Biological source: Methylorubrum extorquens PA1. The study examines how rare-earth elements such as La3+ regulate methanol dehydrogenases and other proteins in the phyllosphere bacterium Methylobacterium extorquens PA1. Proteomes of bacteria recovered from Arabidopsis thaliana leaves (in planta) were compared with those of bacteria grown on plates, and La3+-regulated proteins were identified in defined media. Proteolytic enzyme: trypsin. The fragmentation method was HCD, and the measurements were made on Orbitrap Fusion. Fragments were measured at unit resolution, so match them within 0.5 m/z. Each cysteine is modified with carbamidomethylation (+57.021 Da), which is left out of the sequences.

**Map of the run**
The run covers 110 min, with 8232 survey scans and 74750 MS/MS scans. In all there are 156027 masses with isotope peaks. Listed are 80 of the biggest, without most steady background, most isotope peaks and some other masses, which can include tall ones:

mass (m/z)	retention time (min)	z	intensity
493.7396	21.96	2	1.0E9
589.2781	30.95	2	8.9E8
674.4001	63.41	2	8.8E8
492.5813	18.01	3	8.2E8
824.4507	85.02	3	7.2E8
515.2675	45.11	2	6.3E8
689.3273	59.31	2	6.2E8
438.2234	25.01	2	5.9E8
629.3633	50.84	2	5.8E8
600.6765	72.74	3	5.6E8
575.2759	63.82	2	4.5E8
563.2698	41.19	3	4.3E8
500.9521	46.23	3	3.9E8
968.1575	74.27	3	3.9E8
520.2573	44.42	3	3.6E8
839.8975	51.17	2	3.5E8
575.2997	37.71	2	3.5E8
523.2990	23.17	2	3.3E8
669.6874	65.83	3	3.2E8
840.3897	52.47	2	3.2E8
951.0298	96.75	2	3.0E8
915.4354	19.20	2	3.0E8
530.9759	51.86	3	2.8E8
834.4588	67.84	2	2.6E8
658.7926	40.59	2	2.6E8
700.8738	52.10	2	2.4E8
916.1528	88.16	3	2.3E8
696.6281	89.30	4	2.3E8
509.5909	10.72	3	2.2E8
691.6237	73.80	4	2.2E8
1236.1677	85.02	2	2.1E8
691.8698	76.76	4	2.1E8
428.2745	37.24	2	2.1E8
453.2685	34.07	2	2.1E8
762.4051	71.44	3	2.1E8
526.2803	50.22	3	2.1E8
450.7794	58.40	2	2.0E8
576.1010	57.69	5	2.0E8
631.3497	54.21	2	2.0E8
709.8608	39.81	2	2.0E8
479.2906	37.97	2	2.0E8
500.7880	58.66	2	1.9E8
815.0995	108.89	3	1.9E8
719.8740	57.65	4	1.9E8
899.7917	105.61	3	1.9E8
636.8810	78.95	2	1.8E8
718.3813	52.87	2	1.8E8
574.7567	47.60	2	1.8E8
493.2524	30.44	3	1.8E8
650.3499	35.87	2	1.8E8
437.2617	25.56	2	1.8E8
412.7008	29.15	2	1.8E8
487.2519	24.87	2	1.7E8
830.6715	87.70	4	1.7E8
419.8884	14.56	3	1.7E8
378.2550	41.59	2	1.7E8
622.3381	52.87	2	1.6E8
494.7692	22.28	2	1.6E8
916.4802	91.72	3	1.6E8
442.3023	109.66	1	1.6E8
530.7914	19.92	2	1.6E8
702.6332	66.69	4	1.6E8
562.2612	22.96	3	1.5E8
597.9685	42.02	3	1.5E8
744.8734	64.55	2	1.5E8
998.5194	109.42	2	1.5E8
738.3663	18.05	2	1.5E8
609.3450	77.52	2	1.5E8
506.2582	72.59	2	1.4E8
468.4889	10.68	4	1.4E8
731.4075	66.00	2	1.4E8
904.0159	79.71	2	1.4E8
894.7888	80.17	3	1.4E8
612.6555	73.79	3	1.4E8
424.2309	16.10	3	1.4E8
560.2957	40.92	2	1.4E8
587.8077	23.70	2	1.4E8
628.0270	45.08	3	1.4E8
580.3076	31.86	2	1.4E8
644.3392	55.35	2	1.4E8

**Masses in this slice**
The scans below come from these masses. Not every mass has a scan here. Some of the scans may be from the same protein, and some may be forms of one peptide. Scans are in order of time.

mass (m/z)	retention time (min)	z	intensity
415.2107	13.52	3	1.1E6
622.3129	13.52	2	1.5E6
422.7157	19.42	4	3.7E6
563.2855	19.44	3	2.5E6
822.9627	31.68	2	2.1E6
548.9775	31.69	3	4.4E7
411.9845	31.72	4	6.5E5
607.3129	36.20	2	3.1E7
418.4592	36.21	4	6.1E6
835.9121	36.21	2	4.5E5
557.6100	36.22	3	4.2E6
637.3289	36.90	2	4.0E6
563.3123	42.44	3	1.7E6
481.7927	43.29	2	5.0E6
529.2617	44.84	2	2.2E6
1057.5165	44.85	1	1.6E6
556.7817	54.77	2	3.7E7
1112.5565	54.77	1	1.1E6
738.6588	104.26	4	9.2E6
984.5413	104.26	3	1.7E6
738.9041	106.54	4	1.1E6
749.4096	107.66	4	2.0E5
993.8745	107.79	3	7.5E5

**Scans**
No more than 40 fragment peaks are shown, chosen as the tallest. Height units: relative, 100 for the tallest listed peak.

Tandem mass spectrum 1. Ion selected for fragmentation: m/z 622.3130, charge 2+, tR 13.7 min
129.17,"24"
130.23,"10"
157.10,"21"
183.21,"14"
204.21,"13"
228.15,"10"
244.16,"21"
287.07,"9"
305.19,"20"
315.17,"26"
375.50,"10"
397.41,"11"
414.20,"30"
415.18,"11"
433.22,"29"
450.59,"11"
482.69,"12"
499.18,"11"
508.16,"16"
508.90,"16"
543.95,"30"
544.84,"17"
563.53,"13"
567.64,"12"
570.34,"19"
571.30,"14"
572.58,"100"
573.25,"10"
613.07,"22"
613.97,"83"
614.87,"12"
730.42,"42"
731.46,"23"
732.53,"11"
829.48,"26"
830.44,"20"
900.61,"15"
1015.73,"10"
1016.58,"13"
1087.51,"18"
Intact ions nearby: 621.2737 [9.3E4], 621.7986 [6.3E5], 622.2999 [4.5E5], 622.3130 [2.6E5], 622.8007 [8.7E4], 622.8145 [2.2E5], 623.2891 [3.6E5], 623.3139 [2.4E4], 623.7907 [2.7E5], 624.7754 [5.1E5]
ID: RSAQYYVNSR (prob. 90%)
Protein: Small ribosomal subunit protein uS2 (rpsB, A9W4G3, Methylorubrum extorquens)
Peak assignments: 315.17 is b3, 129.17 is a1, 157.10 is y1-H2O, 244.16 is b2, 1087.51 is y9, 287.07 is a3

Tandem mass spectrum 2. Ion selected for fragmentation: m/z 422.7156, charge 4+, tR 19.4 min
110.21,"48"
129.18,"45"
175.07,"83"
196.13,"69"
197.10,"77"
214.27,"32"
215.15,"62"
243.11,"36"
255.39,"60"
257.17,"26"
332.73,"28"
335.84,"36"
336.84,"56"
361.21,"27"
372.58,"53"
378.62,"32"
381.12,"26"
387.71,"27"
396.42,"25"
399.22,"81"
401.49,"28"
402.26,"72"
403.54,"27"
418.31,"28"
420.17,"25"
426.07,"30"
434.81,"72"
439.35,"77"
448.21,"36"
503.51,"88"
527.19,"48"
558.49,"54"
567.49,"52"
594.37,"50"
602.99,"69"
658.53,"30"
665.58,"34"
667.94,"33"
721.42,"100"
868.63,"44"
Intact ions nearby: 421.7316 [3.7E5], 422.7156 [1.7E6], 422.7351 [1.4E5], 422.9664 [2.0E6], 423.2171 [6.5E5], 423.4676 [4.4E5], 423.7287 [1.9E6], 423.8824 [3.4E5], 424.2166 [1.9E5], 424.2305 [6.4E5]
ID: QLLEAGAHFGHQSHR (prob. 99%)
Protein: Small ribosomal subunit protein uS2 (rpsB, A9W4G3, Methylorubrum extorquens)
Peak assignments: 721.42 is y6, 503.51 is y8²⁺, 175.07 is y1, 399.22 is y3, 434.81 is y7²⁺, 602.99 is y11²⁺, 567.49 is y10²⁺, 110.21 is immonium H, 527.19 is y4, 868.63 is y7, 214.27 is a2, 418.31 is prec-H2O⁴⁺, 332.73 is y5²⁺, 361.21 is y6²⁺, 381.12 is y3-H2O, 396.42 is y11-H2O³⁺

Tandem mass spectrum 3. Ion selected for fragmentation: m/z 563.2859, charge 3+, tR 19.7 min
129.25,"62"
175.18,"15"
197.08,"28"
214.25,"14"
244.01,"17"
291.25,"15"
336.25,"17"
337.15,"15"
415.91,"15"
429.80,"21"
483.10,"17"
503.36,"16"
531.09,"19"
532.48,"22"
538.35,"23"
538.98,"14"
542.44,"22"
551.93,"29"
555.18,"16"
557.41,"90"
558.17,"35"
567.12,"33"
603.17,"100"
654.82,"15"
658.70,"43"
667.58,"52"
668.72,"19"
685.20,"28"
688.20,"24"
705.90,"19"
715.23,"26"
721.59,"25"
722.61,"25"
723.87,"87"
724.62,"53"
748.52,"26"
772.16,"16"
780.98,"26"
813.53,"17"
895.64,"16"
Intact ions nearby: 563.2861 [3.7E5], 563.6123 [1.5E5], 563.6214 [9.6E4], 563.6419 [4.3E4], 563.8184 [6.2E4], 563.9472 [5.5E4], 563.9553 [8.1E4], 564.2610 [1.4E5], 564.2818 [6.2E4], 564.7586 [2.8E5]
The same neutral mass as scan 2, in a different charge state and at about the same time. Shared peaks include scan 2's y1, y6, y8²⁺, y10²⁺ and y11²⁺.
ID: QLLEAGAHFGHQSHR (prob. 99%)
Protein: Small ribosomal subunit protein uS2 (rpsB, A9W4G3, Methylorubrum extorquens)
Peak assignments: 603.17 is y11²⁺, 557.41 is prec-H2O³⁺, 723.87 is y13²⁺, 667.58 is y12²⁺, 567.12 is y10²⁺, 748.52 is b14-H2O²⁺, 721.59 is y6, 483.10 is y13³⁺, 503.36 is y8²⁺, 555.18 is b5, 175.18 is y1, 538.98 is y9²⁺, 214.25 is a2

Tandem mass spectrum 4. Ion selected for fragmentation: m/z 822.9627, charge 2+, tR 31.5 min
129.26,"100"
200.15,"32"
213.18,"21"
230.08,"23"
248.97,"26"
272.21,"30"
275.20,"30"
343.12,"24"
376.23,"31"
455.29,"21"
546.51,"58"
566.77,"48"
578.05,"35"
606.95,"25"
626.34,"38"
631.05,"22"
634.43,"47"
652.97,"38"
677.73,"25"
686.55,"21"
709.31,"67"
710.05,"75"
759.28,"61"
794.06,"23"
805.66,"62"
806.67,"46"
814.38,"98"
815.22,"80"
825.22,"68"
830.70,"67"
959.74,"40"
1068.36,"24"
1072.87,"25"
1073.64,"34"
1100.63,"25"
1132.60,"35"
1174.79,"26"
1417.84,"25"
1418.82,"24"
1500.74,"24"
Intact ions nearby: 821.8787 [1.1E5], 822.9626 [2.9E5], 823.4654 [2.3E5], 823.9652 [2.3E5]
ID: KVDETLEGGAVGLTKK (prob. 99%)
Protein: Small ribosomal subunit protein uS2 (rpsB, A9W4G3, Methylorubrum extorquens)
Peak assignments: 129.26 is y1-H2O, 814.38 is prec-H2O²⁺, 709.31 is y14²⁺, 830.70 is y9, 759.28 is y15²⁺, 546.51 is y5, 959.74 is y10, 200.15 is a2, 376.23 is y3, 275.20 is y2, 1417.84 is y14, 1072.87 is y11, 1418.82 is y14 M+1, 343.12 is b3, 686.55 is b6, 455.29 is b4-NH3

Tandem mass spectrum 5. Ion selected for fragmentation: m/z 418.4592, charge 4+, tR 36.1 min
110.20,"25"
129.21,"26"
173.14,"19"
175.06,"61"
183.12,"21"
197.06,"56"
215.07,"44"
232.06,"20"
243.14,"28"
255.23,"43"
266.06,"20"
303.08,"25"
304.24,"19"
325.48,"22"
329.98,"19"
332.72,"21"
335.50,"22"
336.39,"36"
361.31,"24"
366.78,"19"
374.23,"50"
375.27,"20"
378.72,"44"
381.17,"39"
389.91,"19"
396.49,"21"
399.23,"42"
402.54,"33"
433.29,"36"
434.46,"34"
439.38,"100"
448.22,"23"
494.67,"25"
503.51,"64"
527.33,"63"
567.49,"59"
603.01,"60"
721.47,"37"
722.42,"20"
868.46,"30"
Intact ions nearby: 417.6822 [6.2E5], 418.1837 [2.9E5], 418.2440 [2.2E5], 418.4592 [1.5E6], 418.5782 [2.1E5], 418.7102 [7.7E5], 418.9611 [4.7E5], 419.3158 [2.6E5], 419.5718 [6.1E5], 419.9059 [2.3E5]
Against scan 2, the neutral mass is about 17.03 Da lighter. Recurring here: scan 2's y4, y5²⁺, y6, y6²⁺, y7, y8²⁺, y10²⁺ and y11²⁺.
ID: (pyro)-QLLEAGAHFGHQSHR (prob. 99%)
Protein: Small ribosomal subunit protein uS2 (rpsB, A9W4G3, Methylorubrum extorquens)
Peak assignments: 503.51 is y8²⁺, 527.33 is y4, 175.06 is y1, 603.01 is y11²⁺, 567.49 is y10²⁺, 378.72 is y10³⁺, 399.23 is y3, 721.47 is y6, 402.54 is b8²⁺ or y11³⁺, 868.46 is y7, 110.20 is immonium H, 361.31 is y6²⁺, 332.72 is y5²⁺, 722.42 is y6 M+1

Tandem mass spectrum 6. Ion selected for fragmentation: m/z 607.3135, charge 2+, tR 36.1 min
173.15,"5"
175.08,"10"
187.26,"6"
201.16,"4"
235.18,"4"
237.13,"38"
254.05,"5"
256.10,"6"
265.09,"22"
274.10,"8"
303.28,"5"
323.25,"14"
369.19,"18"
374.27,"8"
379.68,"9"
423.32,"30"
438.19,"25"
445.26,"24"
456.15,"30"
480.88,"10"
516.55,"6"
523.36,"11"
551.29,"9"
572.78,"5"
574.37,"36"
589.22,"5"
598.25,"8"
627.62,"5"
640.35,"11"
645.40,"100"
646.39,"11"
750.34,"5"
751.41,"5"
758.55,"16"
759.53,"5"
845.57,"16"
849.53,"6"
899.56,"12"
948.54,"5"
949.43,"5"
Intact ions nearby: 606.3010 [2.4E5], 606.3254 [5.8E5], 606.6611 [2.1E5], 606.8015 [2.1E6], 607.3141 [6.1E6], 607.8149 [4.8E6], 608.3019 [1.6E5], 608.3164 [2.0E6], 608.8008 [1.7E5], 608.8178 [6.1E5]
ID: (pyro)-QAADSIAEAAKR (prob. 99%)
Protein: Small ribosomal subunit protein uS2 (rpsB, A9W4G3, Methylorubrum extorquens)
Peak assignments: 645.40 is y6, 237.13 is b3-NH3, 574.37 is y5, 423.32 is y8²⁺, 456.15 is b5, 438.19 is b5-H2O, 445.26 is y4, 369.19 is b4, 845.57 is y8, 758.55 is y7, 323.25 is y6²⁺, 640.35 is b7, 646.39 is y6 M+1, 175.08 is y1, 480.88 is y9²⁺, 551.29 is b6-H2O, 379.68 is y7²⁺, 374.27 is y3, 598.25 is prec-H2O²⁺, 516.55 is y10²⁺, 751.41 is b8-H2O, 254.05 is b3, 303.28 is y2, 759.53 is y7 M+1

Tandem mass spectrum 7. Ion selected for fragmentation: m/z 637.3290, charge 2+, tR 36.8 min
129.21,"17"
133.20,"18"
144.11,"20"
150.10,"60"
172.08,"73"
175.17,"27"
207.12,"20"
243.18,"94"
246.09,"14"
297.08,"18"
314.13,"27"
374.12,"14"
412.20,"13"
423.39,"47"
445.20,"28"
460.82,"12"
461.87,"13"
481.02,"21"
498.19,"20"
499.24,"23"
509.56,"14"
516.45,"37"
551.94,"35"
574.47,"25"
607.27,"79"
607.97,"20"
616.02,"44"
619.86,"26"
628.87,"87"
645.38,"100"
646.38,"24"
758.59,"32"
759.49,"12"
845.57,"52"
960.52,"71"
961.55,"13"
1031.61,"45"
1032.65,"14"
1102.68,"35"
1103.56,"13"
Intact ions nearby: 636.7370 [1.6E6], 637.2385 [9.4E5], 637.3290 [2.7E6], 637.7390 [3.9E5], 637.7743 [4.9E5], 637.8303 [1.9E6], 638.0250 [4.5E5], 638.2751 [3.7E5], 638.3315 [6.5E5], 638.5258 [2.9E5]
Relative to scan 6, the neutral mass is about 60.03 Da heavier. Recurring here: scan 6's y1, y4, y5, y6, y7, y8, y8²⁺ and y9²⁺. Moved by the same mass: scan 6's b3 to 314.13.
ID: (carb)-QAADSIAEAAKR (prob. 90%)
Protein: Small ribosomal subunit protein uS2 (rpsB, A9W4G3, Methylorubrum extorquens)
Peak assignments: 645.38 is y6, 243.18 is b2, 172.08 is b1, 960.52 is y9, 845.57 is y8, 423.39 is y8²⁺, 1031.61 is y10, 516.45 is y10²⁺ or b5, 1102.68 is y11, 551.94 is y11²⁺, 758.59 is y7, 445.20 is y4, 175.17 is y1, 314.13 is b3, 574.47 is y5, 646.38 is y6 M+1, 499.24 is b5-NH3, 481.02 is y9²⁺, 498.19 is b5-H2O, 144.11 is a1, 297.08 is b3-NH3, 1032.65 is y10 M+1, 412.20 is b4-NH3, 1103.56 is y11 M+1, 961.55 is y9 M+1, 759.49 is y7 M+1

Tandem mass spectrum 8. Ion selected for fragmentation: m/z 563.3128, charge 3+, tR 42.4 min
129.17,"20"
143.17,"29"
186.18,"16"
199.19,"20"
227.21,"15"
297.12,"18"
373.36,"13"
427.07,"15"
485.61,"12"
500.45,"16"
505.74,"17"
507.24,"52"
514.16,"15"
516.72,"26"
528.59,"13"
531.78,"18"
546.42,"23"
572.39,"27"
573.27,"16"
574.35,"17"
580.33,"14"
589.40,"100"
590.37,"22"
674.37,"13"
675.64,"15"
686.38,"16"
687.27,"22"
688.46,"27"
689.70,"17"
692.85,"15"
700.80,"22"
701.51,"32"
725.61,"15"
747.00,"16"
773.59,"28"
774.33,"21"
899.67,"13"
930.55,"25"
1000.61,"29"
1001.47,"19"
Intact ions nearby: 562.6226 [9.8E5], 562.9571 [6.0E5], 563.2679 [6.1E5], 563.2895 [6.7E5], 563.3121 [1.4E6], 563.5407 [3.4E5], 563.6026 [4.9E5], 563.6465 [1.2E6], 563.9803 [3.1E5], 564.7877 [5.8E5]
ID: KVDETLEGGAVGLTK(carb)K (prob. 30%); or KVDETLEGGAVGLTKK(carb) (prob. 10%)
The doubt is over which residue is modified.
Protein: Small ribosomal subunit protein uS2 (rpsB, A9W4G3, Methylorubrum extorquens), if the peptide is right
Peak assignments for the leading candidate: 589.40 is y5, 1000.61 is b10, 572.39 is y5-NH3, 688.46 is y6, 590.37 is y5 M+1, 129.17 is y1-H2O, 1001.47 is b10 M+1, 686.38 is b6

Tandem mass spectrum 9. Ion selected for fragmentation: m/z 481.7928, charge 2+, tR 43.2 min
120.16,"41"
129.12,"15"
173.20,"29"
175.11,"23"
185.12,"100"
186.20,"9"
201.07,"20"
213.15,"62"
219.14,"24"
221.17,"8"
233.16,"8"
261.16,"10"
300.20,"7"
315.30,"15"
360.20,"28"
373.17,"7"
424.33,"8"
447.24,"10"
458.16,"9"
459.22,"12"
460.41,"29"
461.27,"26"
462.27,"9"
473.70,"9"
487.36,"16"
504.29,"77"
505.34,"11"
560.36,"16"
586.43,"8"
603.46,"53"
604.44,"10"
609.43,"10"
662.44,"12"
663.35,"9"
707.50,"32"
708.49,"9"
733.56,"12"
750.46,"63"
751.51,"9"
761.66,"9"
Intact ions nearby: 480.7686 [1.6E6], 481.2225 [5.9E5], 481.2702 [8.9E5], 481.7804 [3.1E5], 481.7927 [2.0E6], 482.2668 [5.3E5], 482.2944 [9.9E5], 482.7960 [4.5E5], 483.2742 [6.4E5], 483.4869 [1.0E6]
ID: VLFVGTK(carb)R (prob. 90%)
Protein: Small ribosomal subunit protein uS2 (rpsB, A9W4G3, Methylorubrum extorquens)
Peak assignments: 185.12 is a2, 504.29 is y4, 750.46 is y6, 213.15 is b2, 603.46 is y5, 120.16 is immonium F, 360.20 is b3, 175.11 is y1, 459.22 is b4, 505.34 is y4 M+1, 604.44 is y5 M+1, 447.24 is y3, 751.51 is y6 M+1, 586.43 is y5-NH3

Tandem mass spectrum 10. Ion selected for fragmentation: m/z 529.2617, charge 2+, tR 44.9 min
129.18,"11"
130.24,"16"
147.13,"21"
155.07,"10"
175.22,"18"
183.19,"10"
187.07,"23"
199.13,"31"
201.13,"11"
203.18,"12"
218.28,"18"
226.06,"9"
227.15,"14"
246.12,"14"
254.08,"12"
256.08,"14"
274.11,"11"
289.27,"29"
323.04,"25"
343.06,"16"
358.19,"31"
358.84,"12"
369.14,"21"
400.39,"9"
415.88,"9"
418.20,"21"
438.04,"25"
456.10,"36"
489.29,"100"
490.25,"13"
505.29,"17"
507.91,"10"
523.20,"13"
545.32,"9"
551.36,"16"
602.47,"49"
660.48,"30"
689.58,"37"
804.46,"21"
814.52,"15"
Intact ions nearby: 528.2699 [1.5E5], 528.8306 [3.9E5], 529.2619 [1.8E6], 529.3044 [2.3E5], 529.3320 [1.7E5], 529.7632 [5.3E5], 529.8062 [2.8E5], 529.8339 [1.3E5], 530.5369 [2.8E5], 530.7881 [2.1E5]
Relative to scan 6, this peptide measures about 156.10 Da lighter. Recurring here: scan 6's b3, b4 and b5. Shifted by that mass: that scan's y2 to 147.13 (y1 here), y3 to 218.28 (y2 here), y4 to 289.27 (y3 here), y5 to 418.20 (y4 here), y6 to 489.29 (y5 here).
ID: (pyro)-QAADSIAEAAK (prob. 99%)
Protein: Small ribosomal subunit protein uS2 (rpsB, A9W4G3, Methylorubrum extorquens)
Peak assignments: 489.29 is y5, 602.47 is y6, 689.58 is y7, 456.10 is b5, 289.27 is y3, 369.14 is b4, 147.13 is y1, 804.46 is y8, 418.20 is y4, 218.28 is y2, 551.36 is b6-H2O, 490.25 is y5 M+1, 254.08 is b3, 201.13 is y2-NH3, 129.18 is y1-H2O, 155.07 is a2, 183.19 is b2, 226.06 is a3

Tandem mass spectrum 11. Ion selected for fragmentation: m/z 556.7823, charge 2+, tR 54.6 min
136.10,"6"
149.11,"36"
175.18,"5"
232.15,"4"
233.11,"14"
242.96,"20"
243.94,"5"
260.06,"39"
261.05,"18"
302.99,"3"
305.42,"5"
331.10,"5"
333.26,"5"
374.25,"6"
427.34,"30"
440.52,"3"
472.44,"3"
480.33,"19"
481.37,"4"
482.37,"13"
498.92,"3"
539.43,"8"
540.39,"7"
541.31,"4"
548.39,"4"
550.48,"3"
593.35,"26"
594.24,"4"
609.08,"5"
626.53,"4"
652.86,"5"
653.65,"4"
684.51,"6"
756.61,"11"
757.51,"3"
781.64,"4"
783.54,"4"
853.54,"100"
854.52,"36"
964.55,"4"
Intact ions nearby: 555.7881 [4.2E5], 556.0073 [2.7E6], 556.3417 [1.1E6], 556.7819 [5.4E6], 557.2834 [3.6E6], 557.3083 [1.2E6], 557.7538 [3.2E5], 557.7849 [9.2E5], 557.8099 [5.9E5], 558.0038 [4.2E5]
ID: MQPYIFGTR (prob. 99%)
Protein: Small ribosomal subunit protein uS2 (rpsB, A9W4G3, Methylorubrum extorquens)
Peak assignments: 853.54 is y7, 260.06 is b2, 854.52 is y7 M+1, 427.34 is y7²⁺, 593.35 is y5, 480.33 is y4, 482.37 is y8-H2O²⁺, 756.61 is y6, 136.10 is immonium Y, 333.26 is y3, 175.18 is y1, 232.15 is a2, 594.24 is y5 M+1, 964.55 is y8-NH3, 481.37 is y4 M+1, 757.51 is y6 M+1

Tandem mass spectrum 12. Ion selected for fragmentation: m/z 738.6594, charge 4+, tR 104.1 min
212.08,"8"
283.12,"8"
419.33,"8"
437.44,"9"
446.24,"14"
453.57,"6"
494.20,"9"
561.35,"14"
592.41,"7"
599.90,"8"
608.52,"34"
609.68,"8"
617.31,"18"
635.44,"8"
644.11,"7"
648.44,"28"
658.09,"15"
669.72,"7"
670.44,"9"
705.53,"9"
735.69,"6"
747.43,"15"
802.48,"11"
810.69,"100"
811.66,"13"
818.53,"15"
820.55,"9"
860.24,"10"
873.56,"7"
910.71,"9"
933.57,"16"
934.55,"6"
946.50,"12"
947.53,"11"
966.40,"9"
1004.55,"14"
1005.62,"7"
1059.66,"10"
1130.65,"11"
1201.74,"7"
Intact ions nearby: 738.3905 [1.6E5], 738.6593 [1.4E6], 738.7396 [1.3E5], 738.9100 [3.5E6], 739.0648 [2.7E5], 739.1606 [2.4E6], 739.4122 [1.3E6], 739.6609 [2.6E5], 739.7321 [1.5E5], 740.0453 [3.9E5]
ID: NNIHIIDLAQTVPALHAALQAVSDTVAR (prob. 99%)
Protein: Small ribosomal subunit protein uS2 (rpsB, A9W4G3, Methylorubrum extorquens)
Peak assignments: 810.69 is y16²⁺, 648.44 is y6, 617.31 is b11²⁺, 933.57 is b8, 747.43 is y7, 818.53 is y8, 1004.55 is b9, 446.24 is y4, 561.35 is y5, 946.50 is y9, 802.48 is b7-H2O, 1130.65 is y11, 860.24 is y17²⁺, 1059.66 is y10, 910.71 is y18²⁺, 820.55 is b7, 705.53 is b6, 212.08 is b2-NH3, 1005.62 is b9 M+1, 592.41 is b5, 1201.74 is y12, 934.55 is b8 M+1

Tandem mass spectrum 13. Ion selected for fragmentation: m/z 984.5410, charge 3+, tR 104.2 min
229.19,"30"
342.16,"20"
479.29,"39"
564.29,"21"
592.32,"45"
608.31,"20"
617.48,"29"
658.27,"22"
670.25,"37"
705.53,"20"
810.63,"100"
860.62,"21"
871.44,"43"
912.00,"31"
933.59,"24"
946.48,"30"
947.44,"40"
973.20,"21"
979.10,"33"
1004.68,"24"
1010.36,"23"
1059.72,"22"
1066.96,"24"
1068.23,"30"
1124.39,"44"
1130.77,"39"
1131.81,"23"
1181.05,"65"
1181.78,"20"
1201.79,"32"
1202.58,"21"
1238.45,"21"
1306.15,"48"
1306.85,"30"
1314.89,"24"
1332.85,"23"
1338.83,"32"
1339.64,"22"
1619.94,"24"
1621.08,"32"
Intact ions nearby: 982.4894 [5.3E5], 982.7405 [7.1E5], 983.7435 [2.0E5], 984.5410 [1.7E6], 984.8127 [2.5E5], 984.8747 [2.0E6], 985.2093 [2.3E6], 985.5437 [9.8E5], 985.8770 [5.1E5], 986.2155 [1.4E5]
Same neutral mass as scan 12, in a different charge state and at about the same time. Recurring here: that scan's b8, b9, b11²⁺, y9, y10, y11, y12 and y16²⁺.
ID: NNIHIIDLAQTVPALHAALQAVSDTVAR (prob. 99%)
Protein: Small ribosomal subunit protein uS2 (rpsB, A9W4G3, Methylorubrum extorquens)
Peak assignments: 810.63 is y16²⁺, 1181.05 is y23²⁺, 1306.15 is y25²⁺, 592.32 is b5, 1124.39 is y22²⁺, 947.44 is b18²⁺, 479.29 is b4, 1130.77 is y11, 1201.79 is y12, 1338.83 is y13, 912.00 is b17²⁺, 946.48 is y9, 229.19 is b2, 617.48 is b11²⁺, 1314.89 is b12-H2O, 933.59 is b8, 1619.94 is y16, 1066.96 is y21²⁺, 1004.68 is b9, 1332.85 is b12, 1010.36 is y20²⁺, 1131.81 is y11 M+1, 1339.64 is y13 M+1, 1059.72 is y10, 705.53 is b6, 342.16 is b3, 608.31 is b17³⁺

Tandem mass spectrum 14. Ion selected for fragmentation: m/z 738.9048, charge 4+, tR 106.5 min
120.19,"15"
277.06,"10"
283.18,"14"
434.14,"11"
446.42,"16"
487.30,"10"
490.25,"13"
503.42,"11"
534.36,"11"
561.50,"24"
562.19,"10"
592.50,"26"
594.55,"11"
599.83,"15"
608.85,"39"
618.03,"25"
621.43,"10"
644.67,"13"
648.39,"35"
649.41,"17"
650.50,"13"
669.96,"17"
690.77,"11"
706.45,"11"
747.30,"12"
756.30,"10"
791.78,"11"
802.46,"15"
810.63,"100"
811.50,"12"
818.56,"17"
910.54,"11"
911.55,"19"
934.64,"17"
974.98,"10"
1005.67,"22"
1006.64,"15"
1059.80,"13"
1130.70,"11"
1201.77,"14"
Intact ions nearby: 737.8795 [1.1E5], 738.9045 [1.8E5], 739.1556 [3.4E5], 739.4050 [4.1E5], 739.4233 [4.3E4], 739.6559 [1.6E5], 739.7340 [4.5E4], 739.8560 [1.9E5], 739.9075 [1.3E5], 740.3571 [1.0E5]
ID: NN(deam)IHIIDLAQTVPALHAALQAVSDTVAR (prob. 50%); or N(deam)NIHIIDLAQTVPALHAALQAVSDTVAR (prob. 30%)
The doubt is over which residue is modified.
Protein: Small ribosomal subunit protein uS2 (rpsB, A9W4G3, Methylorubrum extorquens), if the peptide is right
Peak assignments for the leading candidate: 810.63 is y16²⁺, 648.39 is y6, 618.03 is b11²⁺, 561.50 is y5, 1005.67 is b9, 934.64 is b8, 818.56 is y8, 669.96 is y13²⁺ or b19³⁺, 649.41 is y6 M+1, 446.42 is y4, 1006.64 is b9 M+1, 1201.77 is y12, 1059.80 is y10 or b20-NH3²⁺, 1130.70 is y11, 706.45 is b6, 910.54 is y18²⁺, 503.42 is b9²⁺, 974.98 is y19²⁺

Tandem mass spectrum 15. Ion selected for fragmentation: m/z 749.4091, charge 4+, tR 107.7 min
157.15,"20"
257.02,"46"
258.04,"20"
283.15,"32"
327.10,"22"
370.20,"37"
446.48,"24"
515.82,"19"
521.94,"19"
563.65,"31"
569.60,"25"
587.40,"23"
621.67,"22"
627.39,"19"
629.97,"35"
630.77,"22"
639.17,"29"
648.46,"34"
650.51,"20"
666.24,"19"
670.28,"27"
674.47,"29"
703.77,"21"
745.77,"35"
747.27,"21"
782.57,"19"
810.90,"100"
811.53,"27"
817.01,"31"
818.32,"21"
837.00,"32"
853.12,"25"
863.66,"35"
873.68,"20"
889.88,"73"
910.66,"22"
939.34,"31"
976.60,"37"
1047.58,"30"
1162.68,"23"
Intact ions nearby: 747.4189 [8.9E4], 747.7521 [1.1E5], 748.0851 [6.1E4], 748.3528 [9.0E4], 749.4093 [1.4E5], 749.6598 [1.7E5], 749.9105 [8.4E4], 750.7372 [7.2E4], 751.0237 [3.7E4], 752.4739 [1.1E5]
ID: unassigned

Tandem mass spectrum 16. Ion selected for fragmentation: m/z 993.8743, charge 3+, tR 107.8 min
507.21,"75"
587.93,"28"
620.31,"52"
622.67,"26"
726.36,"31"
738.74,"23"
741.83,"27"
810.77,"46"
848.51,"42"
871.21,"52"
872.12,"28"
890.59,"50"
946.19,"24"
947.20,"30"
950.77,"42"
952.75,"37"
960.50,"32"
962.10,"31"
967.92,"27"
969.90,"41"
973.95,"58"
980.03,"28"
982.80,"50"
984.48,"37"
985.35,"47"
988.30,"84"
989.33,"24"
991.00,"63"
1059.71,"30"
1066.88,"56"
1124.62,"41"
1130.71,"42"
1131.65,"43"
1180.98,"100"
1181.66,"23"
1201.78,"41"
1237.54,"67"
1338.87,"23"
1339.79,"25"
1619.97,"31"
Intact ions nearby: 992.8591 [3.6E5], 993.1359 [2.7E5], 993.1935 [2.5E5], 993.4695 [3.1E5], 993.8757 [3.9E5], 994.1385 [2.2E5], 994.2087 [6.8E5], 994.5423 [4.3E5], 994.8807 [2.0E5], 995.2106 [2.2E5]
ID: (fo)-NNIHIIDLAQTVPALHAALQAVSDTVAR (prob. 40%)
Protein: Small ribosomal subunit protein uS2 (rpsB, A9W4G3, Methylorubrum extorquens), if the peptide is right
Peak assignments: 1180.98 is y23²⁺, 988.30 is prec-H2O³⁺, 507.21 is b4, 1237.54 is y24²⁺, 1066.88 is y21²⁺, 871.21 is y25³⁺, 620.31 is b5, 810.77 is y16²⁺, 848.51 is b7, 1130.71 is y11, 1201.78 is y12, 726.36 is y14²⁺, 1619.97 is y16, 1059.71 is y10, 587.93 is b16-H2O³⁺, 622.67 is b11-H2O²⁺, 1338.87 is y13

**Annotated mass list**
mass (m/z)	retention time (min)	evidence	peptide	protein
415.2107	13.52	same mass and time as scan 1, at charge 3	RSAQYYVNSR	rpsB
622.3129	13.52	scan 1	RSAQYYVNSR	rpsB
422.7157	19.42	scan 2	QLLEAGAHFGHQSHR	rpsB
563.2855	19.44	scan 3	QLLEAGAHFGHQSHR	rpsB
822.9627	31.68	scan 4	KVDETLEGGAVGLTKK	rpsB
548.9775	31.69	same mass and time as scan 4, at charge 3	KVDETLEGGAVGLTKK	rpsB
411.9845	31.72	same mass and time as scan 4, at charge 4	KVDETLEGGAVGLTKK	rpsB
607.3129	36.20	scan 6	(pyro)-QAADSIAEAAKR	rpsB
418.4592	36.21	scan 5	(pyro)-QLLEAGAHFGHQSHR	rpsB
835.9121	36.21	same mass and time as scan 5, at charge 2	(pyro)-QLLEAGAHFGHQSHR	rpsB
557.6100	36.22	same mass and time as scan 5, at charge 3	(pyro)-QLLEAGAHFGHQSHR	rpsB
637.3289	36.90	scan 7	(carb)-QAADSIAEAAKR	rpsB
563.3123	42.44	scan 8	KVDETLEGGAVGLTK(carb)K (only a guess)	rpsB, if the peptide is right
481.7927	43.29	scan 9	VLFVGTK(carb)R	rpsB
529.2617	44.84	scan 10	(pyro)-QAADSIAEAAK	rpsB
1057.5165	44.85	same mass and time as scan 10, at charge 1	(pyro)-QAADSIAEAAK	rpsB
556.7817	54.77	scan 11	MQPYIFGTR	rpsB
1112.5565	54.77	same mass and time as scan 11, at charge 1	MQPYIFGTR	rpsB
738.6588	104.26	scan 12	NNIHIIDLAQTVPALHAALQAVSDTVAR	rpsB
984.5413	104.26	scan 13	NNIHIIDLAQTVPALHAALQAVSDTVAR	rpsB
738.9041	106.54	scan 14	NN(deam)IHIIDLAQTVPALHAALQAVSDTVAR (only a guess)	rpsB, if the peptide is right
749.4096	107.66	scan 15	no label	-
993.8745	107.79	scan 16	(fo)-NNIHIIDLAQTVPALHAALQAVSDTVAR (only a guess)	rpsB, if the peptide is right

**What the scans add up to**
- Scans 1, 2, 3, 4, 5, 6, 7, 9, 10, 11, 12 and 13: 8 peptides of Small ribosomal subunit protein uS2 (rpsB, A9W4G3, Methylorubrum extorquens). These scans cover residues 9-23, 28-64, 68-96 and 117-132 of its 355 residues. Scans 8, 14 and 16 may belong here too.